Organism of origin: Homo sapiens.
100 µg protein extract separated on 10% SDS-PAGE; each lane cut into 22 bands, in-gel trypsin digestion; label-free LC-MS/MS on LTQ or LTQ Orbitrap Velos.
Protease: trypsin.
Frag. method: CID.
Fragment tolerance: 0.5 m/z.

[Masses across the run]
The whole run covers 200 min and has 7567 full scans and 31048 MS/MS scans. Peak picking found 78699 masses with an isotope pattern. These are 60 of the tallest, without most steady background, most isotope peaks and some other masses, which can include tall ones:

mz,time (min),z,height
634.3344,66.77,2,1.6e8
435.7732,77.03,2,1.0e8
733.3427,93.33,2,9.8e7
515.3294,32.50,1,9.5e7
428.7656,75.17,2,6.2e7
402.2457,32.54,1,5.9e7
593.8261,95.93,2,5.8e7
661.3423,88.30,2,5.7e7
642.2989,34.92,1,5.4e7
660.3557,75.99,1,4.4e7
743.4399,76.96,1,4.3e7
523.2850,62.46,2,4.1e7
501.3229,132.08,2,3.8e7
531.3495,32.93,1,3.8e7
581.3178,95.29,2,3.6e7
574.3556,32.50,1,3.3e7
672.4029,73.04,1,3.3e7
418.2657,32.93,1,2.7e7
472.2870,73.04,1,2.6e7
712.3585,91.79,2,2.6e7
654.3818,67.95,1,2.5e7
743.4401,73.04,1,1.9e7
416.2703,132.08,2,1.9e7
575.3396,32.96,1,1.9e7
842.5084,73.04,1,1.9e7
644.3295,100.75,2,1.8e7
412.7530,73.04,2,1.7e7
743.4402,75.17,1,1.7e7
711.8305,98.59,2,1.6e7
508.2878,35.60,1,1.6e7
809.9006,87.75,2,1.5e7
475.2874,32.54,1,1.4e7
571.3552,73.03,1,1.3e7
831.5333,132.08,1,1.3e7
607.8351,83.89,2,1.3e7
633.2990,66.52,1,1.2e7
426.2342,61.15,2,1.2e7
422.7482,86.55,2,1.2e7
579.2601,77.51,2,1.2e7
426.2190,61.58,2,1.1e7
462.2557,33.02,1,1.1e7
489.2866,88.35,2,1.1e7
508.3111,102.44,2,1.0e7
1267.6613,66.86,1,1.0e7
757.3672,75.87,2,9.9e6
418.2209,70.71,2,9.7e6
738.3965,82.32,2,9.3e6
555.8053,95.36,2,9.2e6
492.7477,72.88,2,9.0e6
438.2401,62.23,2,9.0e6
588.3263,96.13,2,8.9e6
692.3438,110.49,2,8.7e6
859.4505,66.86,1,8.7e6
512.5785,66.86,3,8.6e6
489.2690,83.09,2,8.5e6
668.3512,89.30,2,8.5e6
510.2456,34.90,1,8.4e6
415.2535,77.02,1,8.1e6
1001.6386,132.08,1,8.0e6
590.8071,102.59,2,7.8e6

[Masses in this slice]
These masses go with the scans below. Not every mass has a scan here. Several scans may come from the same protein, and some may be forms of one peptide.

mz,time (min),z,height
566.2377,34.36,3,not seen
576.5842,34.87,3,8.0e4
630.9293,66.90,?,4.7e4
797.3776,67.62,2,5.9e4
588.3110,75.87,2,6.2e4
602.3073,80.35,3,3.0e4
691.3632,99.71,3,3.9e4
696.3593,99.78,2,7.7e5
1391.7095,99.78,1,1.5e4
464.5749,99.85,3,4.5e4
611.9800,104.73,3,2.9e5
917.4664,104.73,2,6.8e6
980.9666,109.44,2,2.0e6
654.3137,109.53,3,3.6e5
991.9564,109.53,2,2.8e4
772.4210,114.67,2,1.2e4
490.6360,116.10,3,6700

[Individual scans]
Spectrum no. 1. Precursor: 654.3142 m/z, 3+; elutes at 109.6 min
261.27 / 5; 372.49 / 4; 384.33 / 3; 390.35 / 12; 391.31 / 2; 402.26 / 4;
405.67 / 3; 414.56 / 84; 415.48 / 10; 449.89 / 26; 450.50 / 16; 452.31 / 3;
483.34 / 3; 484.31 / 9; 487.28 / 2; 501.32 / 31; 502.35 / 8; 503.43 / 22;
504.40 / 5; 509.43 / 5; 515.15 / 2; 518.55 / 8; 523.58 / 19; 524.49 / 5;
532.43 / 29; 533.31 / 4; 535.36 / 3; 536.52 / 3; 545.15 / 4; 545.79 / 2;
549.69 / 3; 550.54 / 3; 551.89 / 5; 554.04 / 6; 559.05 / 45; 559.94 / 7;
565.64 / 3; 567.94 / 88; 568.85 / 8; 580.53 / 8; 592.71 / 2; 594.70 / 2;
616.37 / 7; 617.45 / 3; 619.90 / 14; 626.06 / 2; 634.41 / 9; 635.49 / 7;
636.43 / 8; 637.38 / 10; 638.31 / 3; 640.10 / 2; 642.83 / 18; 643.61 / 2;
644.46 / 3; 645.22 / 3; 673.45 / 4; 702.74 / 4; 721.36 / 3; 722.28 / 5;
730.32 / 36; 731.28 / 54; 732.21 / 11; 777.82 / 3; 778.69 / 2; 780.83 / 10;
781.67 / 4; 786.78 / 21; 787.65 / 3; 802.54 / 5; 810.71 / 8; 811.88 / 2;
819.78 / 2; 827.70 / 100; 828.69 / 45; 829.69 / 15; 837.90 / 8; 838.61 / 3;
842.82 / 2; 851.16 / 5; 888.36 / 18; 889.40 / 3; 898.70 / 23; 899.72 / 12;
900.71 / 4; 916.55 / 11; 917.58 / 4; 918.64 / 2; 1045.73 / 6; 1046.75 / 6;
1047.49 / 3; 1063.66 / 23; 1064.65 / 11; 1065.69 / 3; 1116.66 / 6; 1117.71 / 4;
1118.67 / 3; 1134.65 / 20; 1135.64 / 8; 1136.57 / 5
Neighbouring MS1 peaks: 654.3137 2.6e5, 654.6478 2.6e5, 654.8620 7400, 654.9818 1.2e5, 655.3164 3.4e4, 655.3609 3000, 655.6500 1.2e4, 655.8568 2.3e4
Fragment matches: 261.27 -> y2 +NK, 390.35 -> y3 +E, 503.43 -> y4 +L, 827.70 -> y7 +PNI, 414.56 -> y7++, 898.70 -> y8 +A, 1045.73 -> y9 +F, 580.53 -> y11++ +GG, 731.28 -> y14++ +GDE, 780.83 -> y15++ +V, 888.36 -> y17++ +TN, 402.26 -> b4, 501.32 -> b5 +V, 802.54 -> b8 +GDE, 916.55 -> b10 +GG, 1063.66 -> b11 +F, 532.43 -> b11++, 1134.65 -> b12 +A, 567.94 -> b12++, 730.32 -> b15++ +PNI, 786.78 -> b16++ +L, 384.33 -> b4-H2O, 483.34 -> b5-H2O, 484.31 -> b5-NH3, 1116.66 -> b12-H2O, 559.05 -> b12-H2O++, 449.89 -> y8++ or b10-H2O++, 523.58 -> y9++ or b11-H2O++, 391.31 -> y3 13C, 502.35 -> b5 13C, 504.40 -> y4 13C, 828.69 -> y7 13C, 899.72 -> y8 13C, 917.58 -> b10 13C, 1064.65 -> b11 13C, 1117.71 -> b12-H2O 13C, 1135.64 -> b12 13C
Leading candidate: DATNVGDEGGFAPNILENK
Conf.: 99%
Source protein: Alpha-enolase (ENO1, P06733)

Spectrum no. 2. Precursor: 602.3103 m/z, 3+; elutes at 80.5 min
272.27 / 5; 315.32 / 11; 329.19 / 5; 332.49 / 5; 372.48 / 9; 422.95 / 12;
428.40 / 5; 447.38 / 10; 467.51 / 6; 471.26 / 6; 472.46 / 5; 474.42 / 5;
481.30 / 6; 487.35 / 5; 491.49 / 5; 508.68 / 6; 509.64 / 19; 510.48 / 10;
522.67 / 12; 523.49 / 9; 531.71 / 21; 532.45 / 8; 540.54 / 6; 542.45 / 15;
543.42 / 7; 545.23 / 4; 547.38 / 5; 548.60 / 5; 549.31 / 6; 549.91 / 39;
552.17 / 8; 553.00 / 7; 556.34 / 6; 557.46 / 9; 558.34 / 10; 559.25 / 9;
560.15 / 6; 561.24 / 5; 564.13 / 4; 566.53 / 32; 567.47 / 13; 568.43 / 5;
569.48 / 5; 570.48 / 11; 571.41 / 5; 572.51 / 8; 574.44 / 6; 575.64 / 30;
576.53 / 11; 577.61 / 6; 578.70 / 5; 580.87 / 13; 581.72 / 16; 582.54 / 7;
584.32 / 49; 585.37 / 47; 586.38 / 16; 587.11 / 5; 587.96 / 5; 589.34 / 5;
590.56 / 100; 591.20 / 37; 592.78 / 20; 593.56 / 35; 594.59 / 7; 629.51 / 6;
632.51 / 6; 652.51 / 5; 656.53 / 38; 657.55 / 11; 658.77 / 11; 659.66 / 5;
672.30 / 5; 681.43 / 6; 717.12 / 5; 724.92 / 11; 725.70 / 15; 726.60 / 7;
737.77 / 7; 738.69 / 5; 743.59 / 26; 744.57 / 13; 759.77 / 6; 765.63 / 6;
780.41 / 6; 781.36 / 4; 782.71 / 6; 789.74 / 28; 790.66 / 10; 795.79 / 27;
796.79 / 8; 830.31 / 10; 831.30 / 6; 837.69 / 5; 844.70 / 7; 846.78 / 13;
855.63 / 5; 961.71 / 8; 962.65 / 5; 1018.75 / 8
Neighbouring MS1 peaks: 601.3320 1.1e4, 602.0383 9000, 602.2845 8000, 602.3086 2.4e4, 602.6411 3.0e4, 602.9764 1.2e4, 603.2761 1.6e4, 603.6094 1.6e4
Fragment matches: 557.46 -> y5, 743.59 -> y7 +AD, 372.48 -> y7++, 844.70 -> y8 +T, 422.95 -> y8++, 789.74 -> y16++, 846.78 -> y17++ +N, 329.19 -> b3 +LNT, 487.35 -> b5 +TG, 656.53 -> b7-NH3, 531.71 -> y10++ or b11++, 657.55 -> b7-NH3 13C
Leading candidate: LNTTGVSAGC(cam)TADLLVGR
Conf.: 99%
Source protein: Laminin subunit alpha-5 (LAMA5, O15230)

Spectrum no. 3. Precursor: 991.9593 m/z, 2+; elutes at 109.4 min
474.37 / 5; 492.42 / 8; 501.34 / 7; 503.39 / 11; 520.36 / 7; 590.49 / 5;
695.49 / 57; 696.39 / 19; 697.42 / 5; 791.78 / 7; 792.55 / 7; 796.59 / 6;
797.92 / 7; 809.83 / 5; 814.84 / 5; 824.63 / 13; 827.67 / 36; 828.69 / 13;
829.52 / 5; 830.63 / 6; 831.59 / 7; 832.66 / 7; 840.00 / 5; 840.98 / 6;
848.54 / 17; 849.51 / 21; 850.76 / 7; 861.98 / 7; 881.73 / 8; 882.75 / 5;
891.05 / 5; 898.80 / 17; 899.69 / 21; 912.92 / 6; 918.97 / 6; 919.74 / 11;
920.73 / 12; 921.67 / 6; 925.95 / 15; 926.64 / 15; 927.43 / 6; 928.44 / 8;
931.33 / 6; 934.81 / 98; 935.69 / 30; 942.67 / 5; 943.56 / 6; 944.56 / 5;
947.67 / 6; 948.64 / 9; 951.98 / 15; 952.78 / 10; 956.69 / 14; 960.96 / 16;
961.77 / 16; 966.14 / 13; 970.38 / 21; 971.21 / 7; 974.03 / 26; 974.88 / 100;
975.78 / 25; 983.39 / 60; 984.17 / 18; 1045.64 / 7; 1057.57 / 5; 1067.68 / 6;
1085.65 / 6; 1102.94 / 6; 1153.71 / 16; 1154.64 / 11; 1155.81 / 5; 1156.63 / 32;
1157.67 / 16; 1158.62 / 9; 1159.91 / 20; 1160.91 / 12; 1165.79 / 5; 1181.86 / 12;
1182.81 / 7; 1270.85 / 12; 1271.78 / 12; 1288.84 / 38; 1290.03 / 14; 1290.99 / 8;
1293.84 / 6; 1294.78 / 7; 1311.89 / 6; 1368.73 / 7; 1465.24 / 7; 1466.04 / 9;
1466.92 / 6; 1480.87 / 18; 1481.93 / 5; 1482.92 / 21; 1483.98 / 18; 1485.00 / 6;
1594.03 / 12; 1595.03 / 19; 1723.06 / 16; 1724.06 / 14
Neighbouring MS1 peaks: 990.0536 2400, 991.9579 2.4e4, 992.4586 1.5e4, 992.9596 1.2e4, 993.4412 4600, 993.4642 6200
Fragment matches: none made
Leading candidate: unknown

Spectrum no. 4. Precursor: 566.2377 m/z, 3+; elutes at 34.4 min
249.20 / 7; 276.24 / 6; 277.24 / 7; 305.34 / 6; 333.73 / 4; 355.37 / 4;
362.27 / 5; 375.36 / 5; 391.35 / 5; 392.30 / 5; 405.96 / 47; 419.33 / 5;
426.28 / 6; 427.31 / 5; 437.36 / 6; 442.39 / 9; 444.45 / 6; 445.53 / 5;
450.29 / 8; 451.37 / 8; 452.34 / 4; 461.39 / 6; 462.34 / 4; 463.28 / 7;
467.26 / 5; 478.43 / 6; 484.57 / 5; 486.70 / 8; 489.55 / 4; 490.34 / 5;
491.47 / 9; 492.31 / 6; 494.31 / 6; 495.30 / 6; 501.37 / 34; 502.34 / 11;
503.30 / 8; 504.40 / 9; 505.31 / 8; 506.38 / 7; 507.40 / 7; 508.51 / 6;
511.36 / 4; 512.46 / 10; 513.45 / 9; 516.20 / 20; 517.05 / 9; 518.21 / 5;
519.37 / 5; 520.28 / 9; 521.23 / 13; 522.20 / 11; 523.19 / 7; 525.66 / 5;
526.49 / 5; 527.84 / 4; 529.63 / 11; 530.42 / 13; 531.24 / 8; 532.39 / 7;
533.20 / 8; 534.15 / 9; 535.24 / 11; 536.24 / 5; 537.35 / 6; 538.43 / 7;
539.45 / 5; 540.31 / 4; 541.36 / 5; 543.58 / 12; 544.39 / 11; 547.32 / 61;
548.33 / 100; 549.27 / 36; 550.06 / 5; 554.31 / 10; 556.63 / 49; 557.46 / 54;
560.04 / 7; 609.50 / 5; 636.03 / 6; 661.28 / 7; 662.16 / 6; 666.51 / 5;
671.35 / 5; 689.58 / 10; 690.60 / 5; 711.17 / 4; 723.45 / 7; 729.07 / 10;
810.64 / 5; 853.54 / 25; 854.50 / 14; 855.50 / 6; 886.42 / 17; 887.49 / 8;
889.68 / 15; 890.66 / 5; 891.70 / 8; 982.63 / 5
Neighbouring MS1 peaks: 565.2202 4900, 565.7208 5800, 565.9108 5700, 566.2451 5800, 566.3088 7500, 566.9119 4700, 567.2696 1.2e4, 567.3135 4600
Fragment matches: 276.24 -> y2 +TR, 375.36 -> y3 +V, 512.46 -> y4 +H, 666.51 -> y6 +GP, 723.45 -> y7 +G, 405.96 -> y8++ +S, 729.07 -> y14++, 529.63 -> y15+++ +E, 516.20 -> b10++
Leading candidate: (pyro)-QEDAC(cam)QGDSGGPHVTR
Conf.: 99%
Source protein: Coagulation factor X (F10, P00742)

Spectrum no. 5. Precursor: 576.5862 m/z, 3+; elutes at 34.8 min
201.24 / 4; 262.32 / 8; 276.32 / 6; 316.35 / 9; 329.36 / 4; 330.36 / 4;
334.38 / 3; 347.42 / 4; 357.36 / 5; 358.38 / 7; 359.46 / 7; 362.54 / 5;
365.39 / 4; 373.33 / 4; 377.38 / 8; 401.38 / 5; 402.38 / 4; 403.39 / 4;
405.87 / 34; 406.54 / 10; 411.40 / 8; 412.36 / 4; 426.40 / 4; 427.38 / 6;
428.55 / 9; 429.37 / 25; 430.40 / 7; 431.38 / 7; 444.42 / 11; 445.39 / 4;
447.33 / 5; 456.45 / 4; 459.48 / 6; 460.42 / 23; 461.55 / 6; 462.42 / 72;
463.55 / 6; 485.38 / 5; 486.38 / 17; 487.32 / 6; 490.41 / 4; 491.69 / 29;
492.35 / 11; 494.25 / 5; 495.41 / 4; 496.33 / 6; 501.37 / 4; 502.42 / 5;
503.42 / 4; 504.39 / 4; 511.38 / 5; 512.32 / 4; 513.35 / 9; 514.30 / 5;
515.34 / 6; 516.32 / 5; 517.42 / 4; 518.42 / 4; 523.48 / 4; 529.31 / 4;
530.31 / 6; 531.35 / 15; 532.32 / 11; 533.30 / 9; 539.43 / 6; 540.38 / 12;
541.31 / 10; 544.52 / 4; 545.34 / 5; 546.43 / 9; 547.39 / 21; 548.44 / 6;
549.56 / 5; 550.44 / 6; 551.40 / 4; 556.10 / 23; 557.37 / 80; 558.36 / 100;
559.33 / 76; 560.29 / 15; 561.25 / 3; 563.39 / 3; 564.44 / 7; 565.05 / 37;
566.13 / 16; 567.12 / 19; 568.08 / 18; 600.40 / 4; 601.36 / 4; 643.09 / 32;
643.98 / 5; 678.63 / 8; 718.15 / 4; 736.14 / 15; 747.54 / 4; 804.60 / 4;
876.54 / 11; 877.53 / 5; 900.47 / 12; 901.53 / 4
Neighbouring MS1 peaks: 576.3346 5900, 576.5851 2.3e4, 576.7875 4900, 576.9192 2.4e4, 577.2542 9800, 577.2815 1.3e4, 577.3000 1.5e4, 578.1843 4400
Fragment matches: 405.87 -> y8++, 491.69 -> y10++ +GD, 556.10 -> y11++ +Q, 643.09 -> y12++ +C(pam), 678.63 -> y13++ +A, 736.14 -> y14++ +D
Leading candidate: QEDAC(pam)QGDSGGPHVTR
Conf.: 85%
Source protein: Coagulation factor X (F10, P00742)

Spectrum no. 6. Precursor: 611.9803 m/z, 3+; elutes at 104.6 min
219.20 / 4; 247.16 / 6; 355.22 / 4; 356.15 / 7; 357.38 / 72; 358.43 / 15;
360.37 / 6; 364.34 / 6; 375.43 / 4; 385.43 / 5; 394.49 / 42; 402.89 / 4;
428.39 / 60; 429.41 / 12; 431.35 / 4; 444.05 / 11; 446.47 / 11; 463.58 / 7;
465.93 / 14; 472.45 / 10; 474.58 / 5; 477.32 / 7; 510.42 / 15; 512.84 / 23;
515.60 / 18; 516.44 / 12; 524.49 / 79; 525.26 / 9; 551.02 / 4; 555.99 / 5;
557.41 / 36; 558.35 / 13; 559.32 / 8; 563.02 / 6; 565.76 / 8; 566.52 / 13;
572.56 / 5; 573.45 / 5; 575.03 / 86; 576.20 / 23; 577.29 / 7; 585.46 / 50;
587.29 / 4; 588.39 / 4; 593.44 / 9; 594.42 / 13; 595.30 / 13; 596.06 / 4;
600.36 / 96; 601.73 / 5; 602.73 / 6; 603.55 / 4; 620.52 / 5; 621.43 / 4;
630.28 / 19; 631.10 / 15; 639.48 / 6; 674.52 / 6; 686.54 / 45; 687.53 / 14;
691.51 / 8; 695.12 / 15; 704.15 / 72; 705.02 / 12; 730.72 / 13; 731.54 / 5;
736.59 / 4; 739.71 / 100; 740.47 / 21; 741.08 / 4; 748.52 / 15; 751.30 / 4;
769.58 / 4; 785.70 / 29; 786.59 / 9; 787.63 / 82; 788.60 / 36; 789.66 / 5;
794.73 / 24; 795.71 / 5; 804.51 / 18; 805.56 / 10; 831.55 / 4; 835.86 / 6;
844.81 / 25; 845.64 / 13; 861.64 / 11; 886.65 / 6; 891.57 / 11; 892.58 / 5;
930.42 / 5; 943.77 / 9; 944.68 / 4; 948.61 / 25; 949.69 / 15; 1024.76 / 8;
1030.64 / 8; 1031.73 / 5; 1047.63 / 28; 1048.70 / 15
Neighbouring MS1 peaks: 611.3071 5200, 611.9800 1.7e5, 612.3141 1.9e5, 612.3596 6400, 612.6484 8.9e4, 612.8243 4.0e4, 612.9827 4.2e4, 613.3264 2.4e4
Fragment matches: 357.38 -> y3 +PLK, 428.39 -> y4 +A, 557.41 -> y5 +E, 686.54 -> y6 +E, 787.63 -> y7 +T, 394.49 -> y7++, 886.65 -> y8 +V, 444.05 -> y8++, 472.45 -> y9++ +G, 1030.64 -> y10 +S, 572.56 -> y11++ +L, 794.73 -> y16++, 247.16 -> b2 +VF, 691.51 -> b7, 804.51 -> b8 +L, 891.57 -> b9 +S, 446.47 -> b9++, 948.61 -> b10 +G, 1047.63 -> b11 +V, 524.49 -> b11++, 575.03 -> b12++ +T, 639.48 -> b13++ +E, 704.15 -> b14++ +E, 739.71 -> b15++ +A, 844.81 -> b17++ +PL, 769.58 -> y7-H2O, 465.93 -> b10-H2O++, 695.12 -> b14-H2O++, 219.20 -> a2, 630.28 -> y12++ or b13-H2O++, 358.43 -> y3 13C, 429.41 -> y4 13C, 687.53 -> y6 13C, 788.60 -> y7 13C, 805.56 -> b8 13C, 892.58 -> b9 13C, 949.69 -> b10 13C, 1031.73 -> y10 13C, 1048.70 -> b11 13C
Leading candidate: VFSNGADLSGVTEEAPLK
Conf.: 99%
Source protein: Alpha-1-antitrypsin (SERPINA1, P01009)

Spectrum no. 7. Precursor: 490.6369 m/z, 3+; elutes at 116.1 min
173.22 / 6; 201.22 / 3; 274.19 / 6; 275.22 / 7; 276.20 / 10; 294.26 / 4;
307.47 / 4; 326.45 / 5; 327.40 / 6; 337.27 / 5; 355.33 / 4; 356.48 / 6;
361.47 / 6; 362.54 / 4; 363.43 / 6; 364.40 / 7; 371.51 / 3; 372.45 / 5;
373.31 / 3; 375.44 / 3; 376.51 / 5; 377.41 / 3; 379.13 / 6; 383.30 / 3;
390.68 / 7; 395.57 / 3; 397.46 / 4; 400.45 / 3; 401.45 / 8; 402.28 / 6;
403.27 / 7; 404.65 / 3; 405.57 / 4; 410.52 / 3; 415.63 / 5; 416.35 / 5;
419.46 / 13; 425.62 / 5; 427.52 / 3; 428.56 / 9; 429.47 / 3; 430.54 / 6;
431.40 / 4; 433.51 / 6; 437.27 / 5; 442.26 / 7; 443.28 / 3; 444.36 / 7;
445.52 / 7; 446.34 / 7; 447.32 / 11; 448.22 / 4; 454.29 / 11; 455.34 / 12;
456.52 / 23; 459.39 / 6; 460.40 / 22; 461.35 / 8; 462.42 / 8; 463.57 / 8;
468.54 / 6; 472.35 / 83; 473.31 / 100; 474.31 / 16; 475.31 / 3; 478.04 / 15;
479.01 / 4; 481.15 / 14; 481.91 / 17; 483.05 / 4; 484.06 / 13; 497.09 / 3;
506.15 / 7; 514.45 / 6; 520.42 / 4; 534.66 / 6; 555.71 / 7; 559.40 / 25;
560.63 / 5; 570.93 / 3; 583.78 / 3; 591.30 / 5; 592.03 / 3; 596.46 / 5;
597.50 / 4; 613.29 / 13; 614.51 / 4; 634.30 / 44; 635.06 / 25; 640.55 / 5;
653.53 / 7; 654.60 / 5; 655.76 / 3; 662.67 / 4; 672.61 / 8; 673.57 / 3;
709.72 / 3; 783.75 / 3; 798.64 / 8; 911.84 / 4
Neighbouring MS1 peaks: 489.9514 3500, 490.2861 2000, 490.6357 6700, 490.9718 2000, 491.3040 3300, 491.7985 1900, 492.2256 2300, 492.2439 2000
Fragment matches: 460.40 -> y4, 559.40 -> y5 +V, 672.61 -> y6 +L, 472.35 -> y9++ +LSA, 640.55 -> b6, 798.64 -> b8 +SA, 456.52 -> b9++ +L, 613.29 -> b12++ +VVD, 447.32 -> b9-H2O++, 461.35 -> y4 13C, 673.57 -> y6 13C
Leading candidate: KLVEGLSALVVDVK
Conf.: 99%
Source protein: Thymidine phosphorylase (TYMP, P19971)

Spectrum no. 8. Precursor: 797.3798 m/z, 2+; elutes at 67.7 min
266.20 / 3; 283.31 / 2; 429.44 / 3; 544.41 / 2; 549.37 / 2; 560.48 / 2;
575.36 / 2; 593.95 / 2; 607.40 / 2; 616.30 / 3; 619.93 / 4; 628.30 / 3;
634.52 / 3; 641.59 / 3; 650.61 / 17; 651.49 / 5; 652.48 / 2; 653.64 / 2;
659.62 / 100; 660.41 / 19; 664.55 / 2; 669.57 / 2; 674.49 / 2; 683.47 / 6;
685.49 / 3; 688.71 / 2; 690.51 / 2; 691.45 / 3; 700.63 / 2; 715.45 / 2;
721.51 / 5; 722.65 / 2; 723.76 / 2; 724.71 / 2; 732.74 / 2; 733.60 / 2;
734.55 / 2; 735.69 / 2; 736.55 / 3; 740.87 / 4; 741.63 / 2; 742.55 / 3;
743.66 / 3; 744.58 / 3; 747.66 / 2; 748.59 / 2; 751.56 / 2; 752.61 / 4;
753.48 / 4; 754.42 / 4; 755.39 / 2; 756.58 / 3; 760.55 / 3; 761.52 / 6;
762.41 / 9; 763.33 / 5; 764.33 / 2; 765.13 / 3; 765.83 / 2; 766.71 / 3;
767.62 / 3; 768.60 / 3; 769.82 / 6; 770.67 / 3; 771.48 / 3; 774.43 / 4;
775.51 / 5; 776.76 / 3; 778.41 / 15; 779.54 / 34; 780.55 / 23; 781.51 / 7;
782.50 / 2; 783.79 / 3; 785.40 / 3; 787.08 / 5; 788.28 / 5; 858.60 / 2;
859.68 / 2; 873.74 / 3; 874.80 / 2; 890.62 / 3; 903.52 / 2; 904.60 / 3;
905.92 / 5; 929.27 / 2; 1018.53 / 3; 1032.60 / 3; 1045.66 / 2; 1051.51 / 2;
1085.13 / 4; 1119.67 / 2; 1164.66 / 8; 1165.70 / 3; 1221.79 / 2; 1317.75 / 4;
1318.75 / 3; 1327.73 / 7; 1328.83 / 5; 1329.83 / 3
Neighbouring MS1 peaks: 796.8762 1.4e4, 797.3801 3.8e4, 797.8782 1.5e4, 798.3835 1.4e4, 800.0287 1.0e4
Fragment matches: 721.51 -> y6, 858.60 -> y7 +H, 1032.60 -> y8 +C(pam), 1317.75 -> y11 +PTS, 659.62 -> y11++, 736.55 -> b6, 650.61 -> y11-H2O++, 544.41 -> b5-H2O, 722.65 -> y6 13C, 1318.75 -> y11 13C
Leading candidate: LYPTSC(pam)HTAC(cam)TLR
Conf.: 85%
Source protein: Lactadherin (MFGE8, Q08431)

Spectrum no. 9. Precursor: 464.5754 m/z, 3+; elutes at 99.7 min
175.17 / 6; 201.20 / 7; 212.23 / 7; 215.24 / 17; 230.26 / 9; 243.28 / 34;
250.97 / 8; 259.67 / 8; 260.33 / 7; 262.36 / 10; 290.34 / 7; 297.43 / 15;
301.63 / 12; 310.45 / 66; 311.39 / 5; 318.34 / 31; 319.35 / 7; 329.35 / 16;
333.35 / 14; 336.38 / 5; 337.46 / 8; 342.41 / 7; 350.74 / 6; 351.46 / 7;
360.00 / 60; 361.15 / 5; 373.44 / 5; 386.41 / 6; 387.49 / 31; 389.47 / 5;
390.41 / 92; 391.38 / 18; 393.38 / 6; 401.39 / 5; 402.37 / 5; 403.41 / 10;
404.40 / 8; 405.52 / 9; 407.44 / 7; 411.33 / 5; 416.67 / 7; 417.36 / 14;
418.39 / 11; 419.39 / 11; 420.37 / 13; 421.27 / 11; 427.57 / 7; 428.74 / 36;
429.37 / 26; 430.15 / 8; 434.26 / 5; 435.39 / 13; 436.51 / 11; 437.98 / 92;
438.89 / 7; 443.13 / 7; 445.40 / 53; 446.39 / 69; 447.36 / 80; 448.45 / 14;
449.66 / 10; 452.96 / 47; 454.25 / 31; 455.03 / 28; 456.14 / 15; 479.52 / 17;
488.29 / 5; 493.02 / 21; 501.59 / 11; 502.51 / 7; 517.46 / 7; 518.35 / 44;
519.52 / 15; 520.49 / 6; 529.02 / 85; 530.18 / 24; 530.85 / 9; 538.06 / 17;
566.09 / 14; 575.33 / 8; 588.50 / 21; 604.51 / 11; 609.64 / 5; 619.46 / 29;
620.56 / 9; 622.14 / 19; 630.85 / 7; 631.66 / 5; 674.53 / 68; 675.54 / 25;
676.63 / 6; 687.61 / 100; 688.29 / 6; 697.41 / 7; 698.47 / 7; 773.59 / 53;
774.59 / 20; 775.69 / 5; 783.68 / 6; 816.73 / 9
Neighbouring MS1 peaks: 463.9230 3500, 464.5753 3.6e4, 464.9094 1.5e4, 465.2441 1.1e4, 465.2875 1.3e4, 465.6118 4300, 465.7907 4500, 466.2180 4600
Fragment matches: 262.36 -> y2 +SR, 333.35 -> y3 +A, 390.41 -> y4 +G, 619.46 -> y6 +TQ, 310.45 -> y6++, 360.00 -> y7++ +V, 538.06 -> y11++, 318.34 -> b2 +MW, 417.36 -> b3 +V, 674.53 -> b6 +TGV, 773.59 -> b7 +V, 387.49 -> b7++, 566.09 -> b11++, 493.02 -> b9-H2O++, 290.34 -> a2, 437.98 -> y9++ or b8++, 518.35 -> y5 or b4, 391.38 -> y4 13C, 620.56 -> y6 13C, 675.54 -> b6 13C, 774.59 -> b7 13C
Leading candidate: MWVTGVVTQGASR
Conf.: 99%
Source protein: Lactadherin (MFGE8, Q08431)

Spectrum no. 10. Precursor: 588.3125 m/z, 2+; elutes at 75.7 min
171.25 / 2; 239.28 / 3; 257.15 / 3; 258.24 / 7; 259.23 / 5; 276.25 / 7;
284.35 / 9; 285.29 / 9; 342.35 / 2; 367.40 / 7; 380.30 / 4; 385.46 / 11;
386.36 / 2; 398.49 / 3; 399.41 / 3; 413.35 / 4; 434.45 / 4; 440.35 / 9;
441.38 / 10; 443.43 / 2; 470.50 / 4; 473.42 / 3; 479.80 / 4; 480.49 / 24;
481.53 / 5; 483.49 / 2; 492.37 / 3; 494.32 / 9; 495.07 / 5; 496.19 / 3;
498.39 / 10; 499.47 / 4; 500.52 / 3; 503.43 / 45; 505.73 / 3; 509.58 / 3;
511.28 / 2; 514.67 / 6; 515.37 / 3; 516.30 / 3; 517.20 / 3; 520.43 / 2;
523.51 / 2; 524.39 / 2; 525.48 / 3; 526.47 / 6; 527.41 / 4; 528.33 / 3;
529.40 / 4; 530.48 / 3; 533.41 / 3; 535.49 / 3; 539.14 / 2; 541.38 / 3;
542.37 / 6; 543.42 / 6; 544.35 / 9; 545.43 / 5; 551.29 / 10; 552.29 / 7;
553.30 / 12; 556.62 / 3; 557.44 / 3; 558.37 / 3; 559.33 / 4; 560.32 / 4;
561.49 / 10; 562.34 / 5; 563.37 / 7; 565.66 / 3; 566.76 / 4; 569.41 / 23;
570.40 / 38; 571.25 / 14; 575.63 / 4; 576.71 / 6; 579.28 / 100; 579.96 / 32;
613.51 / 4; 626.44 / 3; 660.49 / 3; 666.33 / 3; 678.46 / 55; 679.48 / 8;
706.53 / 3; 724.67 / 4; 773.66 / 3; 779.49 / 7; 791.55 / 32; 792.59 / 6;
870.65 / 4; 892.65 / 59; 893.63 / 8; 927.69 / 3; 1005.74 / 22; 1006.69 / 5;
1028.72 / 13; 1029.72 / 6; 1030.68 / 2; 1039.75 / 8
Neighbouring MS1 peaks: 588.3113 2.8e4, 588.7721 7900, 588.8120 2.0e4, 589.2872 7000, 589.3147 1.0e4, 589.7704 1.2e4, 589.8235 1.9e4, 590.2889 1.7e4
Fragment matches: 434.45 -> y4, 563.37 -> y5 +E, 678.46 -> y6 +D, 791.55 -> y7 +I, 892.65 -> y8 +T, 1005.74 -> y9 +L, 503.43 -> y9++, 171.25 -> b2 +AV, 284.35 -> b3 +L, 385.46 -> b4 +T, 498.39 -> b5 +I, 613.51 -> b6 +D, 870.65 -> b8 +EK, 927.69 -> b9 +G, 1028.72 -> b10 +T, 660.49 -> y6-H2O, 367.40 -> b4-H2O, 480.49 -> b5-H2O, 579.28 -> precursor-H2O++, 386.36 -> b4 13C, 481.53 -> b5-H2O 13C, 499.47 -> b5 13C, 679.48 -> y6 13C, 792.59 -> y7 13C, 893.63 -> y8 13C, 1006.69 -> y9 13C, 1029.72 -> b10 13C
Leading candidate: AVLTIDEKGTE
Conf.: 99%
Source protein: Alpha-1-antitrypsin (SERPINA1, P01009) (or a close relative)

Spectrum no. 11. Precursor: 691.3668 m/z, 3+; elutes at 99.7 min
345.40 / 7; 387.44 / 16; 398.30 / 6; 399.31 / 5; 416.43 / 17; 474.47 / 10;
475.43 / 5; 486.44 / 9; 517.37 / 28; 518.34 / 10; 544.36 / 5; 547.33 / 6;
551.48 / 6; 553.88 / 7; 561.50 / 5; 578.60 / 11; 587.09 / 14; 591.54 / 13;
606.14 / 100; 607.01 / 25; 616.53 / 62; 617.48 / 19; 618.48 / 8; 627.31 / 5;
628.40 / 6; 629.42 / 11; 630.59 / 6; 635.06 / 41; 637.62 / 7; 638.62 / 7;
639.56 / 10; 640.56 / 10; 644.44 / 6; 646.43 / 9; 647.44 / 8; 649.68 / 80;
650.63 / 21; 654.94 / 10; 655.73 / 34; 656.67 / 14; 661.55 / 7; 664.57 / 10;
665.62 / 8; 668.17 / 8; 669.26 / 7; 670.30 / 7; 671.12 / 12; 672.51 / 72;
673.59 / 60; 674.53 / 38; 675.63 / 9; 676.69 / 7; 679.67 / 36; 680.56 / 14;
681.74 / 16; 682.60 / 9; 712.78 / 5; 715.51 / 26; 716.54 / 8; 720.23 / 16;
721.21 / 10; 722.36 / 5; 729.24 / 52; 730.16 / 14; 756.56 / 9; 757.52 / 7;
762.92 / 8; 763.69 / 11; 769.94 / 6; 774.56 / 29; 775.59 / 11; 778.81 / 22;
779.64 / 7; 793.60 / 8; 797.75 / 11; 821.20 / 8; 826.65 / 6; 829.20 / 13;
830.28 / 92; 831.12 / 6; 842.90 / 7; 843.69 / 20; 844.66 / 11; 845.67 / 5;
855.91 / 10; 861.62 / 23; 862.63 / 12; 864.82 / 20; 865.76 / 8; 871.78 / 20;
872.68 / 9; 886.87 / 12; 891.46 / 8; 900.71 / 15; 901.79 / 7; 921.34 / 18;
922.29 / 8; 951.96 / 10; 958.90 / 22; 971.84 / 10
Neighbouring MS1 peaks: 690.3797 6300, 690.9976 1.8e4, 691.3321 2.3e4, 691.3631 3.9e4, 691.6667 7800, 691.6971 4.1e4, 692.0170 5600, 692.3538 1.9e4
Fragment matches: 345.40 -> y3 +LGR, 416.43 -> y4 +A, 517.37 -> y5 +T, 616.53 -> y6 +V, 715.51 -> y7 +V, 843.69 -> y8 +Q, 900.71 -> y9 +G, 971.84 -> y10 +A, 486.44 -> y10++, 591.54 -> y12++ +PI, 655.73 -> y13++ +K, 712.78 -> y14++ +N, 871.78 -> y17++ +GSC(pam), 951.96 -> y18++ +C(cam), 635.06 -> y18+++, 672.51 -> y19+++ +L, 891.46 -> b8, 551.48 -> b10++ +PI, 587.09 -> b11++ +A, 679.67 -> b13++ +GQ, 729.24 -> b14++ +V, 778.81 -> b15++ +V, 829.20 -> b16++ +T, 864.82 -> b17++ +A, 921.34 -> b18++ +L, 826.65 -> y8-NH3, 518.34 -> y5 13C, 617.48 -> y6 13C, 716.54 -> y7 13C, 844.66 -> y8 13C, 901.79 -> y9 13C
Leading candidate: GLC(cam)GSC(pam)NKPIAGQVVTALGR
Conf.: 85%
Source protein: Transforming growth factor beta-1-induced transcript 1 protein (TGFB1I1, O43294)

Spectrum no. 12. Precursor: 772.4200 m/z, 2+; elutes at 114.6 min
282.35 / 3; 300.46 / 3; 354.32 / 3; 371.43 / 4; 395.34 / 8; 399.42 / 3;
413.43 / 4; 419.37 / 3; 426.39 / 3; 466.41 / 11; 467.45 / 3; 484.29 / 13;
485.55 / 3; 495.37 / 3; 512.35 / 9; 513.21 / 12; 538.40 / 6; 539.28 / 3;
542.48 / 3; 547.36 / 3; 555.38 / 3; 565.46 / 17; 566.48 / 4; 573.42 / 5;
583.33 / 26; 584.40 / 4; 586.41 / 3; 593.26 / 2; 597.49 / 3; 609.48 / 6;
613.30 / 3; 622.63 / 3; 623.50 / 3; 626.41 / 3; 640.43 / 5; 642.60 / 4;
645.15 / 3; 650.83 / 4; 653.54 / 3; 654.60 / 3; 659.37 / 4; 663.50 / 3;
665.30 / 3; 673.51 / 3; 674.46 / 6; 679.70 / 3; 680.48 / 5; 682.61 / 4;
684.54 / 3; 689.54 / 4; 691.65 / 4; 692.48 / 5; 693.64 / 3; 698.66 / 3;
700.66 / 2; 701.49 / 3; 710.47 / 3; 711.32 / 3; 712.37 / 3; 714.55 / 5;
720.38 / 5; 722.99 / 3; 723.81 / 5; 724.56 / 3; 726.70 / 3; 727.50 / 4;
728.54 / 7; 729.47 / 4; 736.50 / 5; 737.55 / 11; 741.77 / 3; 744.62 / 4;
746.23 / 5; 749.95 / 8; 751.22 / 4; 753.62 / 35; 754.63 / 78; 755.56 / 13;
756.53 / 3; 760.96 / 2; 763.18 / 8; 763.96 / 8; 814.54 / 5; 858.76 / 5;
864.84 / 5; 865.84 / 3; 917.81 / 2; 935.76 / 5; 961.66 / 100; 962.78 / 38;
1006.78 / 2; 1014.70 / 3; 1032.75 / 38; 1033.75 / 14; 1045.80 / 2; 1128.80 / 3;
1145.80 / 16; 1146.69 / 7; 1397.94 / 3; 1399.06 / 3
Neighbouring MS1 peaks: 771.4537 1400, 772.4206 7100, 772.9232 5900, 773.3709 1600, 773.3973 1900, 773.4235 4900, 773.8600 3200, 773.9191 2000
Fragment matches: 538.40 -> y4, 609.48 -> y5 +A, 961.66 -> y9, 1032.75 -> y10 +A, 1145.80 -> y11 +L, 300.46 -> b3 +VSL, 399.42 -> b4 +V, 512.35 -> b5 +L, 583.33 -> b6 +A, 864.84 -> b9 +PAL, 935.76 -> b10 +A, 1006.78 -> b11 +A, 1397.94 -> b14 +C(cam)GC(pam), 282.35 -> b3-H2O, 565.46 -> b6-H2O, 917.81 -> b10-H2O, 371.43 -> a4, 484.29 -> a5, 566.48 -> b6-H2O 13C, 584.40 -> b6 13C, 865.84 -> b9 13C, 962.78 -> y9 13C, 1033.75 -> y10 13C, 1146.69 -> y11 13C, 1399.06 -> b14 13C
Leading candidate: VSLVLAPALAAC(cam)GC(pam)K
Conf.: 50%
Source protein: Thymidine phosphorylase (TYMP, P19971), if the peptide is right

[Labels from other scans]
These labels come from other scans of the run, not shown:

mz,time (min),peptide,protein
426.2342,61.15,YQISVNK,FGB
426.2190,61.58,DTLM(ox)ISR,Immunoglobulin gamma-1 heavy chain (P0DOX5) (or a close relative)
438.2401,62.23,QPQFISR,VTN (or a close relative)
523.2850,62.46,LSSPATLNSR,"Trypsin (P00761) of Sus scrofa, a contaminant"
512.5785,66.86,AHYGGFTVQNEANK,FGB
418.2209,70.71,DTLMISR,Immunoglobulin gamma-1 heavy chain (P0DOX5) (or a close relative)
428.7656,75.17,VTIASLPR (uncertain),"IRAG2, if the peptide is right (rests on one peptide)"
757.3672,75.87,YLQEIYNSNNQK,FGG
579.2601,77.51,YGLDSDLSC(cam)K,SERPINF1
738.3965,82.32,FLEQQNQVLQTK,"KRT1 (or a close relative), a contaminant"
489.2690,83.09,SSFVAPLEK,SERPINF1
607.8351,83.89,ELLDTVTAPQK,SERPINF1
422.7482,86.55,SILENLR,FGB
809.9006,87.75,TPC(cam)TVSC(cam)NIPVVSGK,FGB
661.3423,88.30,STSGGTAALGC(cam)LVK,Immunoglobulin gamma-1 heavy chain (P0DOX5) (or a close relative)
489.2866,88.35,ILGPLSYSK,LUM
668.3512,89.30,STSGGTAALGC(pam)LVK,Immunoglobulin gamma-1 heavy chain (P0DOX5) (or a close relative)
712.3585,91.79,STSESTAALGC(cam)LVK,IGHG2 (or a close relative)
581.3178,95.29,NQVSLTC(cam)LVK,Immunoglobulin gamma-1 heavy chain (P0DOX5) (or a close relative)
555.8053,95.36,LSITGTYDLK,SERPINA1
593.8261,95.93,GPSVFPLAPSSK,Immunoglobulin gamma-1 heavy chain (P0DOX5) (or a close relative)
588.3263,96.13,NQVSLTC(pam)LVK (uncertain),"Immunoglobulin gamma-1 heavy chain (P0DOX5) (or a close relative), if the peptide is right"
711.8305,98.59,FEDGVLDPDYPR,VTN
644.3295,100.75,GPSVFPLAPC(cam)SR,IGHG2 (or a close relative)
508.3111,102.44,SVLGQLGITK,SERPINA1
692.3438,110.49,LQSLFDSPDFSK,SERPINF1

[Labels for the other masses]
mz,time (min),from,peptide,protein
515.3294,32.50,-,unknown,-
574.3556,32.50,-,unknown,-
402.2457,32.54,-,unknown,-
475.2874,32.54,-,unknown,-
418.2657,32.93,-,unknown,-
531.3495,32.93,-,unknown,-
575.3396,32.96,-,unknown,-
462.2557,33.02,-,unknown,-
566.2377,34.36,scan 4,(pyro)-QEDAC(cam)QGDSGGPHVTR,F10
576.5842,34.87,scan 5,QEDAC(pam)QGDSGGPHVTR,F10
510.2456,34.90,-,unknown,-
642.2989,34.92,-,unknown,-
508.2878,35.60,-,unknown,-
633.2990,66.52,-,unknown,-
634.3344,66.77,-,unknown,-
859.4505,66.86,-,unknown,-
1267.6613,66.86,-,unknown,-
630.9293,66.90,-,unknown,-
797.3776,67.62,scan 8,LYPTSC(pam)HTAC(cam)TLR,MFGE8
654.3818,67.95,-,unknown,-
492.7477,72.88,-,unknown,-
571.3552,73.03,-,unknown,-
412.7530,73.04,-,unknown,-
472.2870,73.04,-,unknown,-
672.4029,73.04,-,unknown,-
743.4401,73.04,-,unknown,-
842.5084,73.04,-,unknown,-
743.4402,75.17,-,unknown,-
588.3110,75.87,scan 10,AVLTIDEKGTE,SERPINA1 (or a close relative)
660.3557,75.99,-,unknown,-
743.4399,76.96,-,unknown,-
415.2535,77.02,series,"probably a PEG-type polymer or detergent, in a series with steps of C2H4O",-
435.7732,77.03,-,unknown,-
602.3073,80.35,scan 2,LNTTGVSAGC(cam)TADLLVGR,LAMA5
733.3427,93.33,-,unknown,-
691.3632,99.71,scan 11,GLC(cam)GSC(pam)NKPIAGQVVTALGR,TGFB1I1
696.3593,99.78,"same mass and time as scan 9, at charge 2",MWVTGVVTQGASR,MFGE8
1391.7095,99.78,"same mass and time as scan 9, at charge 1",MWVTGVVTQGASR,MFGE8
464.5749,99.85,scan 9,MWVTGVVTQGASR,MFGE8
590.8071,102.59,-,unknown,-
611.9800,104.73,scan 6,VFSNGADLSGVTEEAPLK,SERPINA1
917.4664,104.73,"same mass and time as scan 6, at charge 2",VFSNGADLSGVTEEAPLK,SERPINA1
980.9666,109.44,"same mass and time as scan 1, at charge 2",DATNVGDEGGFAPNILENK,ENO1
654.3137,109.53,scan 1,DATNVGDEGGFAPNILENK,ENO1
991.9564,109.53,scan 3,unknown,-
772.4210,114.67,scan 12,VSLVLAPALAAC(cam)GC(pam)K (only a guess),"TYMP, if the peptide is right"
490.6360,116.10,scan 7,KLVEGLSALVVDVK,TYMP
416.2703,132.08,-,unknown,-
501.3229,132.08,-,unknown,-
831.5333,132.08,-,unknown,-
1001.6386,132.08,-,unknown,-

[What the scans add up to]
- Scans 6 and 10: 2 peptides of Alpha-1-antitrypsin (SERPINA1, P01009). These scans cover residues 335-352 and 360-370 of its 418 residues. 1 of the peptides could also come from a close relative.
- Scans 8 and 9: 2 peptides of Lactadherin (MFGE8, Q08431). These scans cover residues 136-148 and 207-219 of its 387 residues.